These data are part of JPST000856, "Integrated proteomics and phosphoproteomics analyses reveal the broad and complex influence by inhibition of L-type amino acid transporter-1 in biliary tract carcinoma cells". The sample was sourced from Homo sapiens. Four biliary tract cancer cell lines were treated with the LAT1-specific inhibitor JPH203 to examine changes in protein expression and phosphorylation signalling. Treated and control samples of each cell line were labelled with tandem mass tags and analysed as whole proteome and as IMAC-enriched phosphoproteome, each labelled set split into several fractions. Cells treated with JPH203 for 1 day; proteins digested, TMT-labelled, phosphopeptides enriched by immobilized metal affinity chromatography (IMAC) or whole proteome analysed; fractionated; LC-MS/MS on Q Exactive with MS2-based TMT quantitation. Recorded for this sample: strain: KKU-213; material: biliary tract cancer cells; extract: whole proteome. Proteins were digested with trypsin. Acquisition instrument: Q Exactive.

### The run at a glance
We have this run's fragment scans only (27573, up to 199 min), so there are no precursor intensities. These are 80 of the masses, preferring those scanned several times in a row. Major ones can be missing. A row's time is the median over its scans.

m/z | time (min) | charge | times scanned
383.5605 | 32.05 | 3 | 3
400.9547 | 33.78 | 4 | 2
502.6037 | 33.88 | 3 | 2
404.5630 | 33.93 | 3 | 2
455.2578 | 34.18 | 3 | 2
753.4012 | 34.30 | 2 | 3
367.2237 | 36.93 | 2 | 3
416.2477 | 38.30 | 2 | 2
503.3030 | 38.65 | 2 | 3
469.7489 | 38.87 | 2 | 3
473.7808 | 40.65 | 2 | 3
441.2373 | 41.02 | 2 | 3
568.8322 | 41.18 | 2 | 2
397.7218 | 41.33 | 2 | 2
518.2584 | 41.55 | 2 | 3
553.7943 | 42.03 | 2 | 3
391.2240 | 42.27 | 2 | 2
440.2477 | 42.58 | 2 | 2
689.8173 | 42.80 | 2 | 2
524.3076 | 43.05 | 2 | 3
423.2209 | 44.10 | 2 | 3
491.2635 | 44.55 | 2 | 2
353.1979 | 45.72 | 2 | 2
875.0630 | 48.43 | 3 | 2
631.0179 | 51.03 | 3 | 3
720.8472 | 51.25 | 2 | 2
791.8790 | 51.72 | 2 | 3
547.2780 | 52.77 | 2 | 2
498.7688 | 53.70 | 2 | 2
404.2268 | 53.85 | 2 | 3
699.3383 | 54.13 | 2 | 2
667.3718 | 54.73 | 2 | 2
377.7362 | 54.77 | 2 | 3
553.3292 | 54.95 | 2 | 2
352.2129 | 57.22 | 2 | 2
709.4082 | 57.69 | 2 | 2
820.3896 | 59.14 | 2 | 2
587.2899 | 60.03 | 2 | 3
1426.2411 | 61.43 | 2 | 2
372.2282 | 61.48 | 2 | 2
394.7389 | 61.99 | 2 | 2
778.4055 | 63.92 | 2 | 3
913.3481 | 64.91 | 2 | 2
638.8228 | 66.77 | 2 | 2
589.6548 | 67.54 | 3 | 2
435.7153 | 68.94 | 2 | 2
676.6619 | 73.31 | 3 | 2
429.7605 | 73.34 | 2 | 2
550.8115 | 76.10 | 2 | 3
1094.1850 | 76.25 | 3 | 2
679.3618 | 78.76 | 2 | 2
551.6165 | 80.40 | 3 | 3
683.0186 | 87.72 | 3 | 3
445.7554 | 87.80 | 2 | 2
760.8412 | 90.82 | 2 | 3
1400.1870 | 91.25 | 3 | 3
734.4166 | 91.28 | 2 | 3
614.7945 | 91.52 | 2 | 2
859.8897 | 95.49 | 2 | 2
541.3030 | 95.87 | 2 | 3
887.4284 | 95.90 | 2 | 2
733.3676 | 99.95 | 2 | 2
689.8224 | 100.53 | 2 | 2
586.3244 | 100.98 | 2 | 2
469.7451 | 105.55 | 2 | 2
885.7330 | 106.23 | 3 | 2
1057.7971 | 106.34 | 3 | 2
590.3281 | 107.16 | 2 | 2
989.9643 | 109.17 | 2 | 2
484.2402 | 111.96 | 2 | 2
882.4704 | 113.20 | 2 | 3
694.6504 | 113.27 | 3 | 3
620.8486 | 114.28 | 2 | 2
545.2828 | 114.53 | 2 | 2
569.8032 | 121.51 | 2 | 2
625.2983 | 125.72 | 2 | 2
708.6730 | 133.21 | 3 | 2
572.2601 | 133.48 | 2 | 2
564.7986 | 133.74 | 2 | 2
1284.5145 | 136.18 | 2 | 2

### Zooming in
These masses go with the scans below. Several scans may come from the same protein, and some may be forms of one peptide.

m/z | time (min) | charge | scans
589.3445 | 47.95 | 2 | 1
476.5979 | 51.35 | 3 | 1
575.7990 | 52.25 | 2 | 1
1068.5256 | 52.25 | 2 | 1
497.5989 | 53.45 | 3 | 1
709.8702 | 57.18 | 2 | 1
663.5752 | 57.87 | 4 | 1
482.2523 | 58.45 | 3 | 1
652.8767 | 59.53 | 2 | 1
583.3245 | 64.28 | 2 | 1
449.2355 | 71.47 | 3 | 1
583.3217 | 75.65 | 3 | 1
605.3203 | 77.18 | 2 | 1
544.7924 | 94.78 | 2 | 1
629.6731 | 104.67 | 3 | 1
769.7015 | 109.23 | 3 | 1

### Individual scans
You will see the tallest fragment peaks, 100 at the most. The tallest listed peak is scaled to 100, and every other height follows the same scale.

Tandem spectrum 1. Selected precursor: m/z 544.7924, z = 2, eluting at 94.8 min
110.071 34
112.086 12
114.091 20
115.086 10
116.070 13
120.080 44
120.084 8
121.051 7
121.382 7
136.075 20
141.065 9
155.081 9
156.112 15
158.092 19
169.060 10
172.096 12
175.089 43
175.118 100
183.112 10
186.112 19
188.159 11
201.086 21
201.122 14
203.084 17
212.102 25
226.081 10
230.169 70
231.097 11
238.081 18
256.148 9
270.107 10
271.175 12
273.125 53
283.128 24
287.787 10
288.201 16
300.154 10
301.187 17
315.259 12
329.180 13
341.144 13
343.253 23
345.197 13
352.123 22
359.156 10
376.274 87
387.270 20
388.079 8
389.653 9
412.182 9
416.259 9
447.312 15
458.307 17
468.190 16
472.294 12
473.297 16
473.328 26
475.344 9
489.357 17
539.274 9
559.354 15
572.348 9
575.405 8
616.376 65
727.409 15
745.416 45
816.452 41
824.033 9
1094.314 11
Possible identities:
  [Acetyl]-VMAEGTAVLR: 99%
Protein: MOB-like protein phocein (MOB4, Q9Y3A3)
Fragment assignments: 112.086 (imm(R-NH3)); 114.091 (a1); 158.092 (y1-NH3); 175.118 (y1); 271.175 (y2-NH3); 273.125 (b2); 288.201 (y2); 329.180 (internal-GTAV); 359.156 (internal-AEGT); 387.270 (y3); 458.307 (y4); 559.354 (y5); 616.376 (y6); 727.409 (y7-H2O); 745.416 (y7); 816.452 (y8)

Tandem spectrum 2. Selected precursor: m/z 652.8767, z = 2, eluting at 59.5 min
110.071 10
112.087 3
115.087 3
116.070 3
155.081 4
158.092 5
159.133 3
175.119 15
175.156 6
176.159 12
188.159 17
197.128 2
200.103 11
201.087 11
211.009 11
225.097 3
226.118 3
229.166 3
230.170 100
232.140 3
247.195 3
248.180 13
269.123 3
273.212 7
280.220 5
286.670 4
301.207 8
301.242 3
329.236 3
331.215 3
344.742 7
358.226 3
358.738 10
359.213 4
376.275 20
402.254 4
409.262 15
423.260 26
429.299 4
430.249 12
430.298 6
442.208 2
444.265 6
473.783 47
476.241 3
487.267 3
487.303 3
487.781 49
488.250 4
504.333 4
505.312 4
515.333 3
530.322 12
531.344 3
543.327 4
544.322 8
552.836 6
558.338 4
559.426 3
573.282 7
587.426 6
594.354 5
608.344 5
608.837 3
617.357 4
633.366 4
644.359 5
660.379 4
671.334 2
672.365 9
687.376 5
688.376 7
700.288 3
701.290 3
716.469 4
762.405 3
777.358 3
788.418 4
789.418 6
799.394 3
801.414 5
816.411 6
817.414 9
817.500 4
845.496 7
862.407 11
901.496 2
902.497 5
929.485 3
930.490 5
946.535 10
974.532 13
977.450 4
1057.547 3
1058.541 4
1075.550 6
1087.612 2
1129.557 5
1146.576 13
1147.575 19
Possible identities:
  [TMT6plex]-AELEEQK[TMT6plex]: 60%
  anything else: 40%
Protein: Protein AHNAK2 (AHNAK2, Q8IVF2) (or a close relative), if the peptide is right
Fragment assignments: 230.170 (whole tag); 273.212 (a1); 301.207 (b1); 376.275 (y1); 402.254 (a2); 430.249 (b2); 487.303 (y2-NH3); 504.333 (y2); 515.333 (a3); 543.327 (b3); 633.366 (y3); 644.359 (precursor-NH3^2); 672.365 (b4); 762.405 (y4); 801.414 (b5); 929.485 (b6)

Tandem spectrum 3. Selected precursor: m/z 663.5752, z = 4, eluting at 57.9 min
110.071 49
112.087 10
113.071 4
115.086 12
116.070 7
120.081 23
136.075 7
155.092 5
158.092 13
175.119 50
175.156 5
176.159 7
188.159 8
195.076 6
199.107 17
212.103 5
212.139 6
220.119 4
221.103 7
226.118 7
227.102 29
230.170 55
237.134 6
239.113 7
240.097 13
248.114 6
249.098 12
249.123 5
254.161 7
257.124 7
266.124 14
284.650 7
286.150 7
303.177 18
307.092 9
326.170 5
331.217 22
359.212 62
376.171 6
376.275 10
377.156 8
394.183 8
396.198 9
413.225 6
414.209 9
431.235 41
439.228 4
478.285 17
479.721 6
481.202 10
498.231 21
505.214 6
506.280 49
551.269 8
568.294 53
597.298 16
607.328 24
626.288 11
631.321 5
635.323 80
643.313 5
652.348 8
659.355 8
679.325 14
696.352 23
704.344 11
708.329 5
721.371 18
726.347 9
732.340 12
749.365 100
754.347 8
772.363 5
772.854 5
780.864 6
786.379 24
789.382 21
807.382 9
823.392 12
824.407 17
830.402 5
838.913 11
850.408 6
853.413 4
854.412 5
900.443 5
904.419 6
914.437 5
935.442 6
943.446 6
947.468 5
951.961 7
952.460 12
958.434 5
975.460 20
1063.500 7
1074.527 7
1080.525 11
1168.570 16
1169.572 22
Possible identities:
  [TMT6plex]-EFENPEVPREDQQQQHQQR: 99%
Protein: Double-strand-break repair protein rad21 homolog (RAD21, O60216)
Fragment assignments: 110.071 (imm(H)); 112.087 (imm(R-NH3)); 120.081 (imm(F)); 158.092 (y1-NH3); 175.119 (y1); 199.107 (internal-PE-CO); 212.103 (internal-NP); 227.102 (internal-PE); 230.170 (whole tag); 254.161 (internal-PR); 257.124 (internal-QQ); 266.124 (internal-QH); 284.650 (y4^2); 286.150 (y2-NH3); 303.177 (y2); 326.170 (internal-PEV); 331.217 (a1); 359.212 (b1); 394.183 (internal-QQH); 413.225 (y3-H2O); 414.209 (y3-NH3); 431.235 (y3); 478.285 (a2); 498.231 (internal-PRED); 506.280 (b2); 551.269 (y4-NH3); 568.294 (y4); 607.328 (a3); 626.288 (internal-PREDQ); 635.323 (b3); 679.325 (y5-NH3); 696.352 (y5); 721.371 (a4); 732.340 (b4-NH3); 749.365 (b4); 754.347 (internal-PREDQQ); 780.864 (y12-NH3^2); 786.379 (b11^2); 789.382 (y12^2); 807.382 (y6-NH3); 824.407 (y6); 830.402 (y13-NH3^2); 838.913 (y13^2); 850.408 (b12^2); 914.437 (b13^2); 935.442 (y7-NH3); 943.446 (y15-NH3^2); 947.468 (a6); 951.961 (y15^2); 952.460 (y7); 958.434 (b6-NH3); 975.460 (b6); 1063.500 (y8-NH3); 1074.527 (b7); 1080.525 (y8)

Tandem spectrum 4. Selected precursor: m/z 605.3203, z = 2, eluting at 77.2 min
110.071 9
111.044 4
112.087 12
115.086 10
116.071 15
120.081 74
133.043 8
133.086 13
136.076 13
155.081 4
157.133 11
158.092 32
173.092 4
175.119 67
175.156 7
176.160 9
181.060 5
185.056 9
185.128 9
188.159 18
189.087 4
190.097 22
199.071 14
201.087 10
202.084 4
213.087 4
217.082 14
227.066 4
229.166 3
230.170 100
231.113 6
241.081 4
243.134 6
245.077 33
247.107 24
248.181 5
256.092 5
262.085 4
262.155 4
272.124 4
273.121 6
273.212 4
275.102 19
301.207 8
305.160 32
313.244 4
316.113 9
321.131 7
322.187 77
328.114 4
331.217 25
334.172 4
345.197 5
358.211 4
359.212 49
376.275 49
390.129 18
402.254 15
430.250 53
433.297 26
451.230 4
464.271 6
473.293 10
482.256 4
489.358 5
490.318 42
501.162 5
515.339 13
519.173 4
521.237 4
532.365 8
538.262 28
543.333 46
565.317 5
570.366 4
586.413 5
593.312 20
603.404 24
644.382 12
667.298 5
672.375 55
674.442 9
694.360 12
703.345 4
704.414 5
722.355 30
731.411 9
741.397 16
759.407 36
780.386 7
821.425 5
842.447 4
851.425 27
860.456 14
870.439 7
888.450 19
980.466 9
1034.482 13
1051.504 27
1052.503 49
Possible identities:
  [TMT6plex]-EALESEFR: 99%
Protein: Exocyst complex component 7 (EXOC7, Q9UPT5)
Fragment assignments: 112.087 (imm(R-NH3)); 120.081 (imm(F)); 157.133 (internal-AL-CO); 158.092 (y1-NH3); 175.119 (y1); 185.128 (internal-AL); 189.087 (internal-ES-CO); 199.071 (internal-ES-H2O); 217.082 (internal-ES); 230.170 (whole tag); 243.134 (internal-LE); 305.160 (y2-NH3); 322.187 (y2); 331.217 (a1); 359.212 (b1); 402.254 (a2); 430.250 (b2); 451.230 (y3); 515.339 (a3); 521.237 (y4-NH3); 538.262 (y4); 543.333 (b3); 644.382 (a4); 667.298 (y5); 672.375 (b4); 731.411 (a5); 741.397 (b5-H2O); 759.407 (b5); 780.386 (y6); 851.425 (y7); 860.456 (a6); 870.439 (b6-H2O); 888.450 (b6)

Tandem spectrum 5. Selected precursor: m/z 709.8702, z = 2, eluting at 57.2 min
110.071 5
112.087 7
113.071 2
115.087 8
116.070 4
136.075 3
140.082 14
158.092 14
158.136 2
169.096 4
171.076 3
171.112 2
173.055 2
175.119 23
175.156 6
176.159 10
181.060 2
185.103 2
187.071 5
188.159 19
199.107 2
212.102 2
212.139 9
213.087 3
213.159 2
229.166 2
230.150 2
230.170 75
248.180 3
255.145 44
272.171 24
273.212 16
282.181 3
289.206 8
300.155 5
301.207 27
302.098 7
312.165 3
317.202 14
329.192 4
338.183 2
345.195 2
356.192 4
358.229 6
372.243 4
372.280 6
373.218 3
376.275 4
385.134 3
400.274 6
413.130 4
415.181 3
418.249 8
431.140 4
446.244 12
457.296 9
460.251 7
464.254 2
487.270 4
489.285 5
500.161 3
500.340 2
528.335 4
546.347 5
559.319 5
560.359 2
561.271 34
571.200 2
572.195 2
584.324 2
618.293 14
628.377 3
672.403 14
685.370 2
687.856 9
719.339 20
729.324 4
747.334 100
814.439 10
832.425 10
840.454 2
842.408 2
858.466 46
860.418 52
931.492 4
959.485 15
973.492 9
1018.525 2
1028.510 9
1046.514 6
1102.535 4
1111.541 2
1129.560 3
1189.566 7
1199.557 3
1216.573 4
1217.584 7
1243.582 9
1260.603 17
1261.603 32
Possible identities:
  [TMT6plex]-SEDGEIVSTPR: 99%
Protein: Nuclear pore complex protein Nup160 (NUP160, Q12769)
Fragment assignments: 112.087 (imm(R-NH3)); 158.092 (y1-NH3); 171.112 (internal-TP-CO); 173.055 (internal-DG); 175.119 (y1); 187.071 (internal-GE); 199.107 (internal-TP); 213.159 (internal-IV); 230.170 (whole tag); 255.145 (y2-NH3); 272.171 (y2); 289.206 (a1); 300.155 (internal-GEI); 302.098 (internal-EDG); 317.202 (b1); 356.192 (y3-NH3); 373.218 (y3); 415.181 (internal-DGEI); 418.249 (a2); 431.140 (internal-EDGE); 446.244 (b2); 460.251 (y4); 559.319 (y5); 561.271 (b3); 618.293 (b4); 672.403 (y6); 719.339 (a5); 729.324 (b5-H2O); 747.334 (b5); 832.425 (a6); 840.454 (y8-H2O); 842.408 (b6-H2O); 858.466 (y8); 860.418 (b6); 931.492 (a7); 959.485 (b7); 973.492 (y9); 1018.525 (a8); 1028.510 (b8-H2O); 1046.514 (b8); 1102.535 (y10); 1129.560 (b9-H2O)

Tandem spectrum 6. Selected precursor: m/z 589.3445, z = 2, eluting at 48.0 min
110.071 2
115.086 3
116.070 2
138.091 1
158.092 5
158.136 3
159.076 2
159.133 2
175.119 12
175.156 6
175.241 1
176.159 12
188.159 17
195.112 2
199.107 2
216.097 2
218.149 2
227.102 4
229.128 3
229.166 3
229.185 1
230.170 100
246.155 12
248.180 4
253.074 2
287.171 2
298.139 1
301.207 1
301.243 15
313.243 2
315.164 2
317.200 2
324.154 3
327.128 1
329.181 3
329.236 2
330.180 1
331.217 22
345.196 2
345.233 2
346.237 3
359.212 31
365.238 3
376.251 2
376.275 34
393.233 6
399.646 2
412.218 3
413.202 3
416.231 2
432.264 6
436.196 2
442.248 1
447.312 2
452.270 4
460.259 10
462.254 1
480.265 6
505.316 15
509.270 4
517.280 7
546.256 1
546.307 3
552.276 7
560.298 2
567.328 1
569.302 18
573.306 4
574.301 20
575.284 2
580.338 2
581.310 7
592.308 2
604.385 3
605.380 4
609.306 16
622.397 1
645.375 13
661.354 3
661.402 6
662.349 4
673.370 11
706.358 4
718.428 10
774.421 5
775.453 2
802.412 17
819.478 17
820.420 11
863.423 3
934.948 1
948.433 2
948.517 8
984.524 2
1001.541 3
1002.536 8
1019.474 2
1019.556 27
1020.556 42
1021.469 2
Possible identities:
  [TMT6plex]-ETGGVEK[TMT6plex]: 99%
Protein: Double-strand-break repair protein rad21 homolog (RAD21, O60216)
Fragment assignments: 216.097 (internal-TGG); 230.170 (whole tag); 315.164 (internal-TGGV); 331.217 (a1); 359.212 (b1); 376.275 (y1); 432.264 (a2); 442.248 (b2-H2O); 460.259 (b2); 505.316 (y2); 517.280 (b3); 546.307 (a4); 574.301 (b4); 580.338 (precursor-H2O^2); 604.385 (y3); 645.375 (a5); 661.402 (y4); 673.370 (b5); 718.428 (y5); 774.421 (a6); 802.412 (b6); 819.478 (y6)

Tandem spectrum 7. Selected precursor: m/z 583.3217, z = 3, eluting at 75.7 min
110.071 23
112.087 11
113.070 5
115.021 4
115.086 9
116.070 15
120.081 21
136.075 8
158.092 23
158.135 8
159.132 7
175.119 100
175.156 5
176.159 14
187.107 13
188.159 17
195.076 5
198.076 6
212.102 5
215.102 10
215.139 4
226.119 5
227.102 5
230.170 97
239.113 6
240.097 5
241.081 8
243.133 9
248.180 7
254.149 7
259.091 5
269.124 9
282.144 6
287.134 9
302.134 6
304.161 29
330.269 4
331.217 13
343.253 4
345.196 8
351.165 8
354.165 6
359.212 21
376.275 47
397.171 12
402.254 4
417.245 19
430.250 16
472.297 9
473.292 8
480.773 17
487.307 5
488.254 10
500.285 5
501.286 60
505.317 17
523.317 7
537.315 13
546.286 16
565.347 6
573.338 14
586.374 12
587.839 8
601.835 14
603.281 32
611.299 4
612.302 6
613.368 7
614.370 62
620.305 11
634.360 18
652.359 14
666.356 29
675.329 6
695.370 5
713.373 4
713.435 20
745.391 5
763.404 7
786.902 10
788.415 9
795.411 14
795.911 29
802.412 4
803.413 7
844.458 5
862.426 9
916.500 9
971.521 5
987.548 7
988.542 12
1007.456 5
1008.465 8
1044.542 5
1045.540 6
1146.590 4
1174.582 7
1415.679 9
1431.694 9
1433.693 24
Possible identities:
  [TMT6plex]-EEDK[TMT6plex]IEEIER: 99%
Protein: Chromodomain-helicase-DNA-binding protein 3 (CHD3, Q12873)
Fragment assignments: 112.087 (imm(R-NH3)); 158.092 (y1-NH3); 175.119 (y1); 230.170 (whole tag); 287.134 (y2-NH3); 304.161 (y2); 331.217 (a1); 359.212 (b1); 417.245 (y3); 480.773 (b4^2); 488.254 (b2); 537.315 (b5^2); 546.286 (y4); 573.338 (y7^2); 586.374 (internal-DK[TMT6plex]I); 601.835 (b6^2); 603.281 (b3); 666.356 (b7^2); 675.329 (y5); 695.370 (y9^2); 788.415 (y6)

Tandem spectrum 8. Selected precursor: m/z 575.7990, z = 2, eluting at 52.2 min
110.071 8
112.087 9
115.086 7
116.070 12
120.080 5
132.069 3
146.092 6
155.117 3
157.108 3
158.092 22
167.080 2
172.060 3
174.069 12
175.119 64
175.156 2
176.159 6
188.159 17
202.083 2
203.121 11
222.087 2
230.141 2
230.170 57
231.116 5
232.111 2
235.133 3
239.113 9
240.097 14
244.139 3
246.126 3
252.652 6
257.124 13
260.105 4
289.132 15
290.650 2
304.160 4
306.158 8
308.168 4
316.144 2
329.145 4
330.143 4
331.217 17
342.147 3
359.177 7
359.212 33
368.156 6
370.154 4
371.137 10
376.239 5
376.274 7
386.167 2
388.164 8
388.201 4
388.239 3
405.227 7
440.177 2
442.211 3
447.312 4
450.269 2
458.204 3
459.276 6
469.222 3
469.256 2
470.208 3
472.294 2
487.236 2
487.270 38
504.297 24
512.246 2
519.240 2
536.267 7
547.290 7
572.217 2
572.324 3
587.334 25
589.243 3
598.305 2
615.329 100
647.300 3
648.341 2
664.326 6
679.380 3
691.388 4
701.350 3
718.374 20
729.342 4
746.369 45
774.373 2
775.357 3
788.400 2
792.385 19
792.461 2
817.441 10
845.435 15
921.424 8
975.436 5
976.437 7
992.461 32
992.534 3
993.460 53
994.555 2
Possible identities:
  [TMT6plex]-EQQMVMR: 99%
Protein: Protein transport protein Sec61 subunit alpha isoform 1 (SEC61A1, P61619) (or a close relative)
Fragment assignments: 112.087 (imm(R-NH3)); 157.108 (y1-H2O); 158.092 (y1-NH3); 175.119 (y1); 203.121 (internal-MV-CO); 230.170 (whole tag); 231.116 (internal-MV); 232.111 (internal-QM-CO); 257.124 (internal-QQ); 260.105 (internal-QM); 289.132 (y2-NH3); 306.158 (y2); 331.217 (a1); 359.177 (internal-QMV); 359.212 (b1); 388.164 (internal-QQM); 388.201 (y3-NH3); 405.227 (y3); 459.276 (a2); 469.256 (b2-H2O); 487.270 (b2); 519.240 (y4-NH3); 536.267 (y4); 587.334 (a3); 598.305 (b3-NH3); 615.329 (b3); 647.300 (y5-NH3); 664.326 (y5); 718.374 (a4); 729.342 (b4-NH3); 746.369 (b4); 775.357 (y6-NH3); 792.385 (y6); 817.441 (a5); 845.435 (b5)

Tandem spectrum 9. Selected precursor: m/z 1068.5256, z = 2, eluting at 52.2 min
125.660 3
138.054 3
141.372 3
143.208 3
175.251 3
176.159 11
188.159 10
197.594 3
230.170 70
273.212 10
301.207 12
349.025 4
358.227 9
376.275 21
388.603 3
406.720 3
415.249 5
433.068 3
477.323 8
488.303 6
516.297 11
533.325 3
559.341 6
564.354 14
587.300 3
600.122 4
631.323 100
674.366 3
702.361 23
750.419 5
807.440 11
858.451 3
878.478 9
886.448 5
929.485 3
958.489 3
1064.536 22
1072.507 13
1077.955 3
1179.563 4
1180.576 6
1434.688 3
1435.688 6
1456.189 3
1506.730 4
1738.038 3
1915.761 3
Possible identities:
  [TMT6plex]-AGGTDAPSAN[Deamidated]GEAGGESTK[TMT6plex]: 99%
Protein: DnaJ homolog subfamily B member 12 (DNAJB12, Q9NXW2)
Fragment assignments: 230.170 (whole tag); 273.212 (a1); 301.207 (b1); 358.227 (b2); 376.275 (y1); 415.249 (b3); 477.323 (y2); 488.303 (a4); 516.297 (b4); 564.354 (y3); 631.323 (b5); 674.366 (a6); 702.361 (b6); 750.419 (y5); 807.440 (y6); 858.451 (a8); 878.478 (y7); 886.448 (b8); 1064.536 (y9); 1072.507 (b10); 1179.563 (y10); 1180.576 (y10 isotope); 1434.688 (y13)

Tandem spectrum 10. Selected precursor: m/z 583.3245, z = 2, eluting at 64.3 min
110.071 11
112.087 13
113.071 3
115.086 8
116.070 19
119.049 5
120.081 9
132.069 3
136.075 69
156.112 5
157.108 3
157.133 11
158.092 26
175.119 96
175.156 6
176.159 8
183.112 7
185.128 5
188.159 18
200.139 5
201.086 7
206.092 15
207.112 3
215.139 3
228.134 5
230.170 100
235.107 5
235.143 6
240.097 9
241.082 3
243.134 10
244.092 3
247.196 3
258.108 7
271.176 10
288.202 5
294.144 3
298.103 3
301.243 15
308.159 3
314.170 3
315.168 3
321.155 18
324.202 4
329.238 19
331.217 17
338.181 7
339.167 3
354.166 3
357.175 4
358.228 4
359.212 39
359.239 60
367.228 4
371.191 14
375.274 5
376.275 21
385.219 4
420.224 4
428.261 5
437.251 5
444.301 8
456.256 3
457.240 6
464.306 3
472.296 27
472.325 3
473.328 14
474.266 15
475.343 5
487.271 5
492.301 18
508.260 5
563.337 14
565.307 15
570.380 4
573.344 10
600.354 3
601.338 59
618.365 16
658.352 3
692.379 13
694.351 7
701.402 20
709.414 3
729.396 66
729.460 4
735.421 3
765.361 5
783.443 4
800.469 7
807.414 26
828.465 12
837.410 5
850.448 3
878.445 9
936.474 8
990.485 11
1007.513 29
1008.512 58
Possible identities:
  [TMT6plex]-EIEQVYR: 99%
Protein: Periphilin-1 (PPHLN1, Q8NEY8)
Fragment assignments: 112.087 (imm(R-NH3)); 136.075 (imm(Y)); 157.108 (y1-H2O); 158.092 (y1-NH3); 175.119 (y1); 230.170 (whole tag); 321.155 (y2-NH3); 331.217 (a1); 338.181 (y2); 339.167 (y5-NH3^2); 357.175 (internal-EQV); 359.212 (b1); 371.191 (internal-IEQ); 420.224 (y3-NH3); 437.251 (y3); 444.301 (a2); 472.296 (b2); 565.307 (y4); 573.344 (a3); 601.338 (b3); 694.351 (y5); 701.402 (a4); 729.396 (b4); 800.469 (a5); 828.465 (b5)

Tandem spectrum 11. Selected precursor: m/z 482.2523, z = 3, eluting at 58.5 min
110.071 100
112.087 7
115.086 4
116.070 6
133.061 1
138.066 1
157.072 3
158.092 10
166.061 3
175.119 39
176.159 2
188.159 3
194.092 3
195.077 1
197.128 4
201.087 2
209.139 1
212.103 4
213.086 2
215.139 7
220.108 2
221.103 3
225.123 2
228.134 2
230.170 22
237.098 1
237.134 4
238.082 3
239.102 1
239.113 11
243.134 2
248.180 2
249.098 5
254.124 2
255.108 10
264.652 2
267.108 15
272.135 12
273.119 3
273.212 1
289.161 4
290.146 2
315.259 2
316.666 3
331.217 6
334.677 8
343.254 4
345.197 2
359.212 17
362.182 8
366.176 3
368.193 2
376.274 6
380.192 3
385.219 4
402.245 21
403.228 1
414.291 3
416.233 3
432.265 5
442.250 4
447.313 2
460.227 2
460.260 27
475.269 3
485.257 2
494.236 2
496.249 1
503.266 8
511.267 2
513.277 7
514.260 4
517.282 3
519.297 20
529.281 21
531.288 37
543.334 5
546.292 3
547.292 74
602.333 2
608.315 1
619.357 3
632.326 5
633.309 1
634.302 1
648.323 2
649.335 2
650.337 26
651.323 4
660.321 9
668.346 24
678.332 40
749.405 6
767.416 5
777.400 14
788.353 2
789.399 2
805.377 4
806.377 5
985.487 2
Possible identities:
  [TMT6plex]-ETSMVHELNR: 99%
Protein: Protein transport protein Sec61 subunit alpha isoform 1 (SEC61A1, P61619)
Fragment assignments: 110.071 (imm(H)); 112.087 (imm(R-NH3)); 158.092 (y1-NH3); 175.119 (y1); 209.139 (internal-VH-CO); 215.139 (internal-EL-CO); 225.123 (internal-EL-H2O); 228.134 (internal-LN); 230.170 (whole tag); 237.134 (internal-VH); 239.113 (internal-HE-CO); 243.134 (internal-EL); 249.098 (internal-HE-H2O); 267.108 (internal-HE); 272.135 (y2-NH3); 289.161 (y2); 331.217 (a1); 334.677 (y5^2); 359.212 (b1); 362.182 (internal-HEL-H2O); 366.176 (internal-VHE); 380.192 (internal-HEL); 385.219 (y3-NH3); 402.245 (y3); 432.265 (a2); 442.250 (b2-H2O); 460.260 (b2); 494.236 (internal-HELN); 513.277 (y4-H2O); 514.260 (y4-NH3); 519.297 (a3); 529.281 (b3-H2O); 531.288 (y4); 547.292 (b3); 650.337 (y5-H2O); 651.323 (y5-NH3); 660.321 (b4-H2O); 668.346 (y5); 678.332 (b4); 749.405 (y6-H2O); 767.416 (y6); 777.400 (b5); 985.487 (y8)

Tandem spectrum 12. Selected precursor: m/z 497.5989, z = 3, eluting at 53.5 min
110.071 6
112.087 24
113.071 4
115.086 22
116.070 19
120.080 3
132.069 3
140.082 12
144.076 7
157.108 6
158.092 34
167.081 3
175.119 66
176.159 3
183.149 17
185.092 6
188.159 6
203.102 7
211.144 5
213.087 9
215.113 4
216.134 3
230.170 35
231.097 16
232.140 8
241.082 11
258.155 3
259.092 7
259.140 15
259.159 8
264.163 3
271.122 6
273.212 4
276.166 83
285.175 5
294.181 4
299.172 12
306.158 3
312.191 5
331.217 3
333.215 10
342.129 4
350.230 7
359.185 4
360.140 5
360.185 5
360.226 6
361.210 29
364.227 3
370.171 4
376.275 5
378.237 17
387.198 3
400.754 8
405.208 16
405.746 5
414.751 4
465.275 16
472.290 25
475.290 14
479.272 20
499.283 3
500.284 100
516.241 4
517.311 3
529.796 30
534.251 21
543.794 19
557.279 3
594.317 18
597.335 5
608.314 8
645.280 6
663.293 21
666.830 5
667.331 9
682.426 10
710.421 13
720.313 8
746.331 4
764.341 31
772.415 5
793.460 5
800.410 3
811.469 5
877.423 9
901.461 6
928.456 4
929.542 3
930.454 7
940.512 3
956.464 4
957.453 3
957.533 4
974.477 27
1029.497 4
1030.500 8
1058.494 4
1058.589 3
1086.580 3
Possible identities:
  [TMT6plex]-MRPLTEEETR: 99%
Protein: 60S ribosome subunit biogenesis protein NIP7 homolog (NIP7, Q9Y221)
Fragment assignments: 112.087 (imm(R-NH3)); 157.108 (y1-H2O); 158.092 (y1-NH3); 175.119 (y1); 183.149 (internal-PL-CO); 203.102 (internal-TE-CO); 211.144 (internal-PL); 213.087 (internal-TE-H2O); 230.170 (whole tag); 231.097 (internal-TE); 241.082 (internal-EE-H2O); 258.155 (y2-H2O); 259.092 (internal-EE); 259.140 (y2-NH3); 259.159 (b2^2); 276.166 (y2); 294.181 (internal-PLT-H2O); 299.172 (b3-NH3^2); 312.191 (internal-PLT); 333.215 (a1); 342.129 (internal-TEE-H2O); 360.140 (internal-TEE); 361.210 (b1); 364.227 (b4^2); 387.198 (y3-H2O); 405.208 (y3); 405.746 (b5-H2O^2); 414.751 (b5^2); 479.272 (b6^2); 500.284 (b2-NH3); 516.241 (y4-H2O); 517.311 (b2); 534.251 (y4); 543.794 (b7^2); 557.279 (y9-NH3^2); 597.335 (b3-NH3); 608.314 (b8^2); 645.280 (y5-H2O); 663.293 (y5); 710.421 (b4-NH3); 746.331 (y6-H2O); 764.341 (y6); 811.469 (b5-NH3); 877.423 (y7); 929.542 (a6); 940.512 (b6-NH3); 956.464 (y8-H2O); 957.453 (y8-NH3); 957.533 (b6); 974.477 (y8); 1058.589 (a7); 1086.580 (b7)

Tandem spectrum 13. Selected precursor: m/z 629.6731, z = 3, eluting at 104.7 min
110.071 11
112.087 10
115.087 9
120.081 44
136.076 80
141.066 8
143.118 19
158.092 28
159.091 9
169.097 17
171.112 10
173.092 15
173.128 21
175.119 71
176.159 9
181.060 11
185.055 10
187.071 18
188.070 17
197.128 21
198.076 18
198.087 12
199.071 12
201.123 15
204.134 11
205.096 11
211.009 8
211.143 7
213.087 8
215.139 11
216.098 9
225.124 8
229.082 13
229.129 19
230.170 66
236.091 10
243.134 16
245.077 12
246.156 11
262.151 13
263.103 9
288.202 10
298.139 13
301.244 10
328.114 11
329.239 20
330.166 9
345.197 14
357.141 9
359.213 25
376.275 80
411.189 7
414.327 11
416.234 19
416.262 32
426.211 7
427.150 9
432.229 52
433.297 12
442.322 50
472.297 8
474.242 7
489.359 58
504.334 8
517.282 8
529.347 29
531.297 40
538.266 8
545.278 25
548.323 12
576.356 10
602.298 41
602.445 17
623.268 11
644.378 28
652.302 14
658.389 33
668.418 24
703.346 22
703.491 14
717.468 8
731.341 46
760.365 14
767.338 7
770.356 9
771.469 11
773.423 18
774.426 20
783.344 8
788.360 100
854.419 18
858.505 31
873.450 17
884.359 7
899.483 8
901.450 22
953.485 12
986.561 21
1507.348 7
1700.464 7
Possible identities:
  [TMT6plex]-EGEGEGLQSLEIGIAR: 99%
Protein: Protein AHNAK2 (AHNAK2, Q8IVF2)
Fragment assignments: 112.087 (imm(R-NH3)); 158.092 (y1-NH3); 175.119 (y1); 229.129 (y2-NH3); 230.170 (whole tag); 246.156 (y2); 330.166 (internal-SLE); 359.213 (b1); 416.234 (b2); 416.262 (y4); 517.282 (a3); 529.347 (y5); 545.278 (b3); 602.298 (b4); 658.389 (y6); 703.346 (a5); 731.341 (b5); 760.365 (a6); 770.356 (b6-H2O); 771.469 (y7); 788.360 (b6); 858.505 (y8); 873.450 (a7); 901.450 (b7); 986.561 (y9)

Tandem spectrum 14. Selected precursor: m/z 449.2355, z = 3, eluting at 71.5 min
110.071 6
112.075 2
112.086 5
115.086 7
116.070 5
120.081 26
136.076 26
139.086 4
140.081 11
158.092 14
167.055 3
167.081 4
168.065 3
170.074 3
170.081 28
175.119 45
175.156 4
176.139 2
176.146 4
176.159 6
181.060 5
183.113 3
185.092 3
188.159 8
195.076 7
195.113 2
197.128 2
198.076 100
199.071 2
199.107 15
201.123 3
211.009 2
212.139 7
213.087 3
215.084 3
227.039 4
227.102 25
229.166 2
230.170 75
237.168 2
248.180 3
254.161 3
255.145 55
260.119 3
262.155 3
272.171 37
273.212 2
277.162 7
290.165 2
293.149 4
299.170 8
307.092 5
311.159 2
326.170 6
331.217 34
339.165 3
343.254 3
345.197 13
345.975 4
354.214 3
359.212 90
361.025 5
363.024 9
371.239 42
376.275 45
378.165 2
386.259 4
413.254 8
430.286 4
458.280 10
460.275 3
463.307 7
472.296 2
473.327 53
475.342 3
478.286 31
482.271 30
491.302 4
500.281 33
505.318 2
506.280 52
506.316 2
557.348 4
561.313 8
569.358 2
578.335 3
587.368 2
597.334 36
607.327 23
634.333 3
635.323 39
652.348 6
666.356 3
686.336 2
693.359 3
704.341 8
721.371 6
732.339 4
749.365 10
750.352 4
Relative to scan 3, the neutral mass is about 1305.59 Da lighter. Recurring here: that scan's b1, b2, b3, b4 and y1. Shifted by that mass, divided by the ion's charge: scan 3's y15^2 to 299.170 (y5^2 here).
Possible identities:
  [TMT6plex]-EFENPEVPR: 99%
Protein: Double-strand-break repair protein rad21 homolog (RAD21, O60216)
Fragment assignments: 112.086 (imm(R-NH3)); 120.081 (imm(F)); 158.092 (y1-NH3); 175.119 (y1); 197.128 (internal-VP); 199.107 (internal-PE-CO); 227.102 (internal-PE); 230.170 (whole tag); 254.161 (y2-H2O); 255.145 (y2-NH3); 272.171 (y2); 290.165 (y5-H2O^2); 299.170 (y5^2); 326.170 (internal-PEV); 331.217 (a1); 354.214 (y3-NH3); 359.212 (b1); 371.239 (y3); 478.286 (a2); 482.271 (y4-H2O); 500.281 (y4); 506.280 (b2); 597.334 (y5); 607.327 (a3); 635.323 (b3); 721.371 (a4); 732.339 (b4-NH3); 749.365 (b4)

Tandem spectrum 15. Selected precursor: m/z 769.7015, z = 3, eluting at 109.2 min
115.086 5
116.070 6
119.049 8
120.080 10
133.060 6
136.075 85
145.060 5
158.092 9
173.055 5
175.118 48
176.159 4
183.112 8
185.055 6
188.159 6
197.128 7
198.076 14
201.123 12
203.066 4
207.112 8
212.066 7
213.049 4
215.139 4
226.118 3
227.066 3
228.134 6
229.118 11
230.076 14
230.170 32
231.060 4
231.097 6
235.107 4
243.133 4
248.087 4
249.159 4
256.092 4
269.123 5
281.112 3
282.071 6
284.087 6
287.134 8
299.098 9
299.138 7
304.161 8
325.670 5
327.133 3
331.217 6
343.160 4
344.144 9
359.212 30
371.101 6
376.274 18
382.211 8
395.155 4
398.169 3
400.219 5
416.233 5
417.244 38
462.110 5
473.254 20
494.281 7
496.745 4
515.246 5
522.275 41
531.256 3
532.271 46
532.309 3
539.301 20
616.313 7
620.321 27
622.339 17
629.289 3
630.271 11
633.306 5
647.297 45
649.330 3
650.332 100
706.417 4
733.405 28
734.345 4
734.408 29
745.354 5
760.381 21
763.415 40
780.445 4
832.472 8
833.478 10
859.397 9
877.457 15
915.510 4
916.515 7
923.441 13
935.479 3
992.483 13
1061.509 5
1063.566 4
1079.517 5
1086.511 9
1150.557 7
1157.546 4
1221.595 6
Possible identities:
  [TMT6plex]-EYQLNDSAAYYLN[Deamidated]DLER: 99%
Protein: Guanine nucleotide-binding protein G(i) subunit alpha-2 (GNAI2, P04899)
Fragment assignments: 136.075 (imm(Y)); 158.092 (y1-NH3); 175.118 (y1); 185.055 (internal-DS-H2O); 201.123 (internal-LN[Deamidated]-CO); 203.066 (internal-DS); 207.112 (internal-AY-CO); 215.139 (internal-LE-CO); 228.134 (internal-LN); 229.118 (internal-LN[Deamidated]); 230.076 (internal-ND); 230.170 (whole tag); 231.060 (internal-N[Deamidated]D); 235.107 (internal-AY); 243.133 (internal-LE); 287.134 (y2-NH3); 299.138 (internal-YY-CO); 304.161 (y2); 327.133 (internal-YY); 331.217 (a1); 343.160 (internal-LND); 344.144 (internal-LN[Deamidated]D); 359.212 (b1); 398.169 (internal-AYY); 400.219 (y3-NH3); 417.244 (y3); 494.281 (a2); 515.246 (y4-NH3); 522.275 (b2); 532.271 (y4); 622.339 (a3); 629.289 (y5-H2O); 630.271 (y5-NH3); 633.306 (b3-NH3); 647.297 (y5); 650.332 (b3); 760.381 (y6); 763.415 (b4); 877.457 (b5); 923.441 (y7); 992.483 (b6); 1061.509 (b7-H2O); 1079.517 (b7); 1086.511 (y8); 1150.557 (b8); 1157.546 (y9); 1221.595 (b9)

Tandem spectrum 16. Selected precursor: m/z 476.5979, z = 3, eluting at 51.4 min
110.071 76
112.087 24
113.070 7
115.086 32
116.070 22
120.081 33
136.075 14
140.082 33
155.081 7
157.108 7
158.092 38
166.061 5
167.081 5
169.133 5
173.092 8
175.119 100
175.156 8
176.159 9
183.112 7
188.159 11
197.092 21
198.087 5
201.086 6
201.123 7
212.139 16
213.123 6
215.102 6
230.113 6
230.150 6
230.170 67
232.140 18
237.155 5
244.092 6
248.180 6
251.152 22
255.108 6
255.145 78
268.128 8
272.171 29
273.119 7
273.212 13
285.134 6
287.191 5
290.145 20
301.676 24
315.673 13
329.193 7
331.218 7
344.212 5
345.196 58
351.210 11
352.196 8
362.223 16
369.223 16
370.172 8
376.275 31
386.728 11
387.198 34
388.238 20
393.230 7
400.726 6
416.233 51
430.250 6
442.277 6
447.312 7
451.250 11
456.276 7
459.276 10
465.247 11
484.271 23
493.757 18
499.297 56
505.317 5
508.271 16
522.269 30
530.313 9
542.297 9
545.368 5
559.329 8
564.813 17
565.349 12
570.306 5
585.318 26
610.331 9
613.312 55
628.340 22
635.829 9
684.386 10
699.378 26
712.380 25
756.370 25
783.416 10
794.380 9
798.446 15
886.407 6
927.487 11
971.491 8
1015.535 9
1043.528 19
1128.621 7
Possible identities:
  [TMT6plex]-DREVAEGGLPR: 99%
Protein: Spindlin interactor and repressor of chromatin-binding protein (SPINDOC, Q9BUA3)
Fragment assignments: 112.087 (imm(R-NH3)); 157.108 (y1-H2O); 158.092 (y1-NH3); 173.092 (internal-AE-CO); 175.119 (y1); 201.086 (internal-AE); 230.170 (whole tag); 244.092 (internal-EGG); 251.152 (b2^2); 255.145 (y2-NH3); 272.171 (y2); 315.673 (b3^2); 345.196 (b1); 400.726 (b5^2); 442.277 (y4); 465.247 (b6^2); 484.271 (b2-NH3); 493.757 (b7^2); 499.297 (y5); 522.269 (b8^2); 542.297 (y10^2); 610.331 (y6-H2O); 613.312 (b3-NH3); 628.340 (y6); 699.378 (y7); 712.380 (b4-NH3); 783.416 (b5-NH3); 798.446 (y8); 927.487 (y9); 1015.535 (a8); 1043.528 (b8)

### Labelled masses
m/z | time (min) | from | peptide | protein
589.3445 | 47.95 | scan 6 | [TMT6plex]-ETGGVEK[TMT6plex] | RAD21
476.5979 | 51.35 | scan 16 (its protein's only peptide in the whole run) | [TMT6plex]-DREVAEGGLPR | SPINDOC (rests on one peptide)
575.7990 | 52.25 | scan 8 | [TMT6plex]-EQQMVMR | SEC61A1 (or a close relative)
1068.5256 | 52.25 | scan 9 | [TMT6plex]-AGGTDAPSAN[Deamidated]GEAGGESTK[TMT6plex] | DNAJB12
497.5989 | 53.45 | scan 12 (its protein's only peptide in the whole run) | [TMT6plex]-MRPLTEEETR | NIP7 (rests on one peptide)
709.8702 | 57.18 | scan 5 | [TMT6plex]-SEDGEIVSTPR | NUP160
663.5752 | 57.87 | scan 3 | [TMT6plex]-EFENPEVPREDQQQQHQQR | RAD21
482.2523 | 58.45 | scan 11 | [TMT6plex]-ETSMVHELNR | SEC61A1
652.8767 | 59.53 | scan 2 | [TMT6plex]-AELEEQK[TMT6plex] (uncertain) | AHNAK2 (or a close relative), if the peptide is right
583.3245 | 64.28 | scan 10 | [TMT6plex]-EIEQVYR | PPHLN1
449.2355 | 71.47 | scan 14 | [TMT6plex]-EFENPEVPR | RAD21
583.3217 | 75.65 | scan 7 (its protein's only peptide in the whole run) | [TMT6plex]-EEDK[TMT6plex]IEEIER | CHD3 (rests on one peptide)
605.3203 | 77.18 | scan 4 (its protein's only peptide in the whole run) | [TMT6plex]-EALESEFR | EXOC7 (rests on one peptide)
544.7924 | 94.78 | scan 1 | [Acetyl]-VMAEGTAVLR | MOB4
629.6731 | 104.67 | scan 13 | [TMT6plex]-EGEGEGLQSLEIGIAR | AHNAK2
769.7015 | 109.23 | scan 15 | [TMT6plex]-EYQLNDSAAYYLN[Deamidated]DLER | GNAI2

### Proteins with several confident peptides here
- Scans 3, 6 and 14: 3 peptides of Double-strand-break repair protein rad21 homolog (RAD21, O60216). These scans cover residues 365-371 and 419-437 of its 631 residues.
- Scans 8 and 11: 2 peptides of Protein transport protein Sec61 subunit alpha isoform 1 (SEC61A1, P61619). These scans cover residues 396-402 and 406-415 of its 476 residues. 1 of the peptides could also come from a close relative.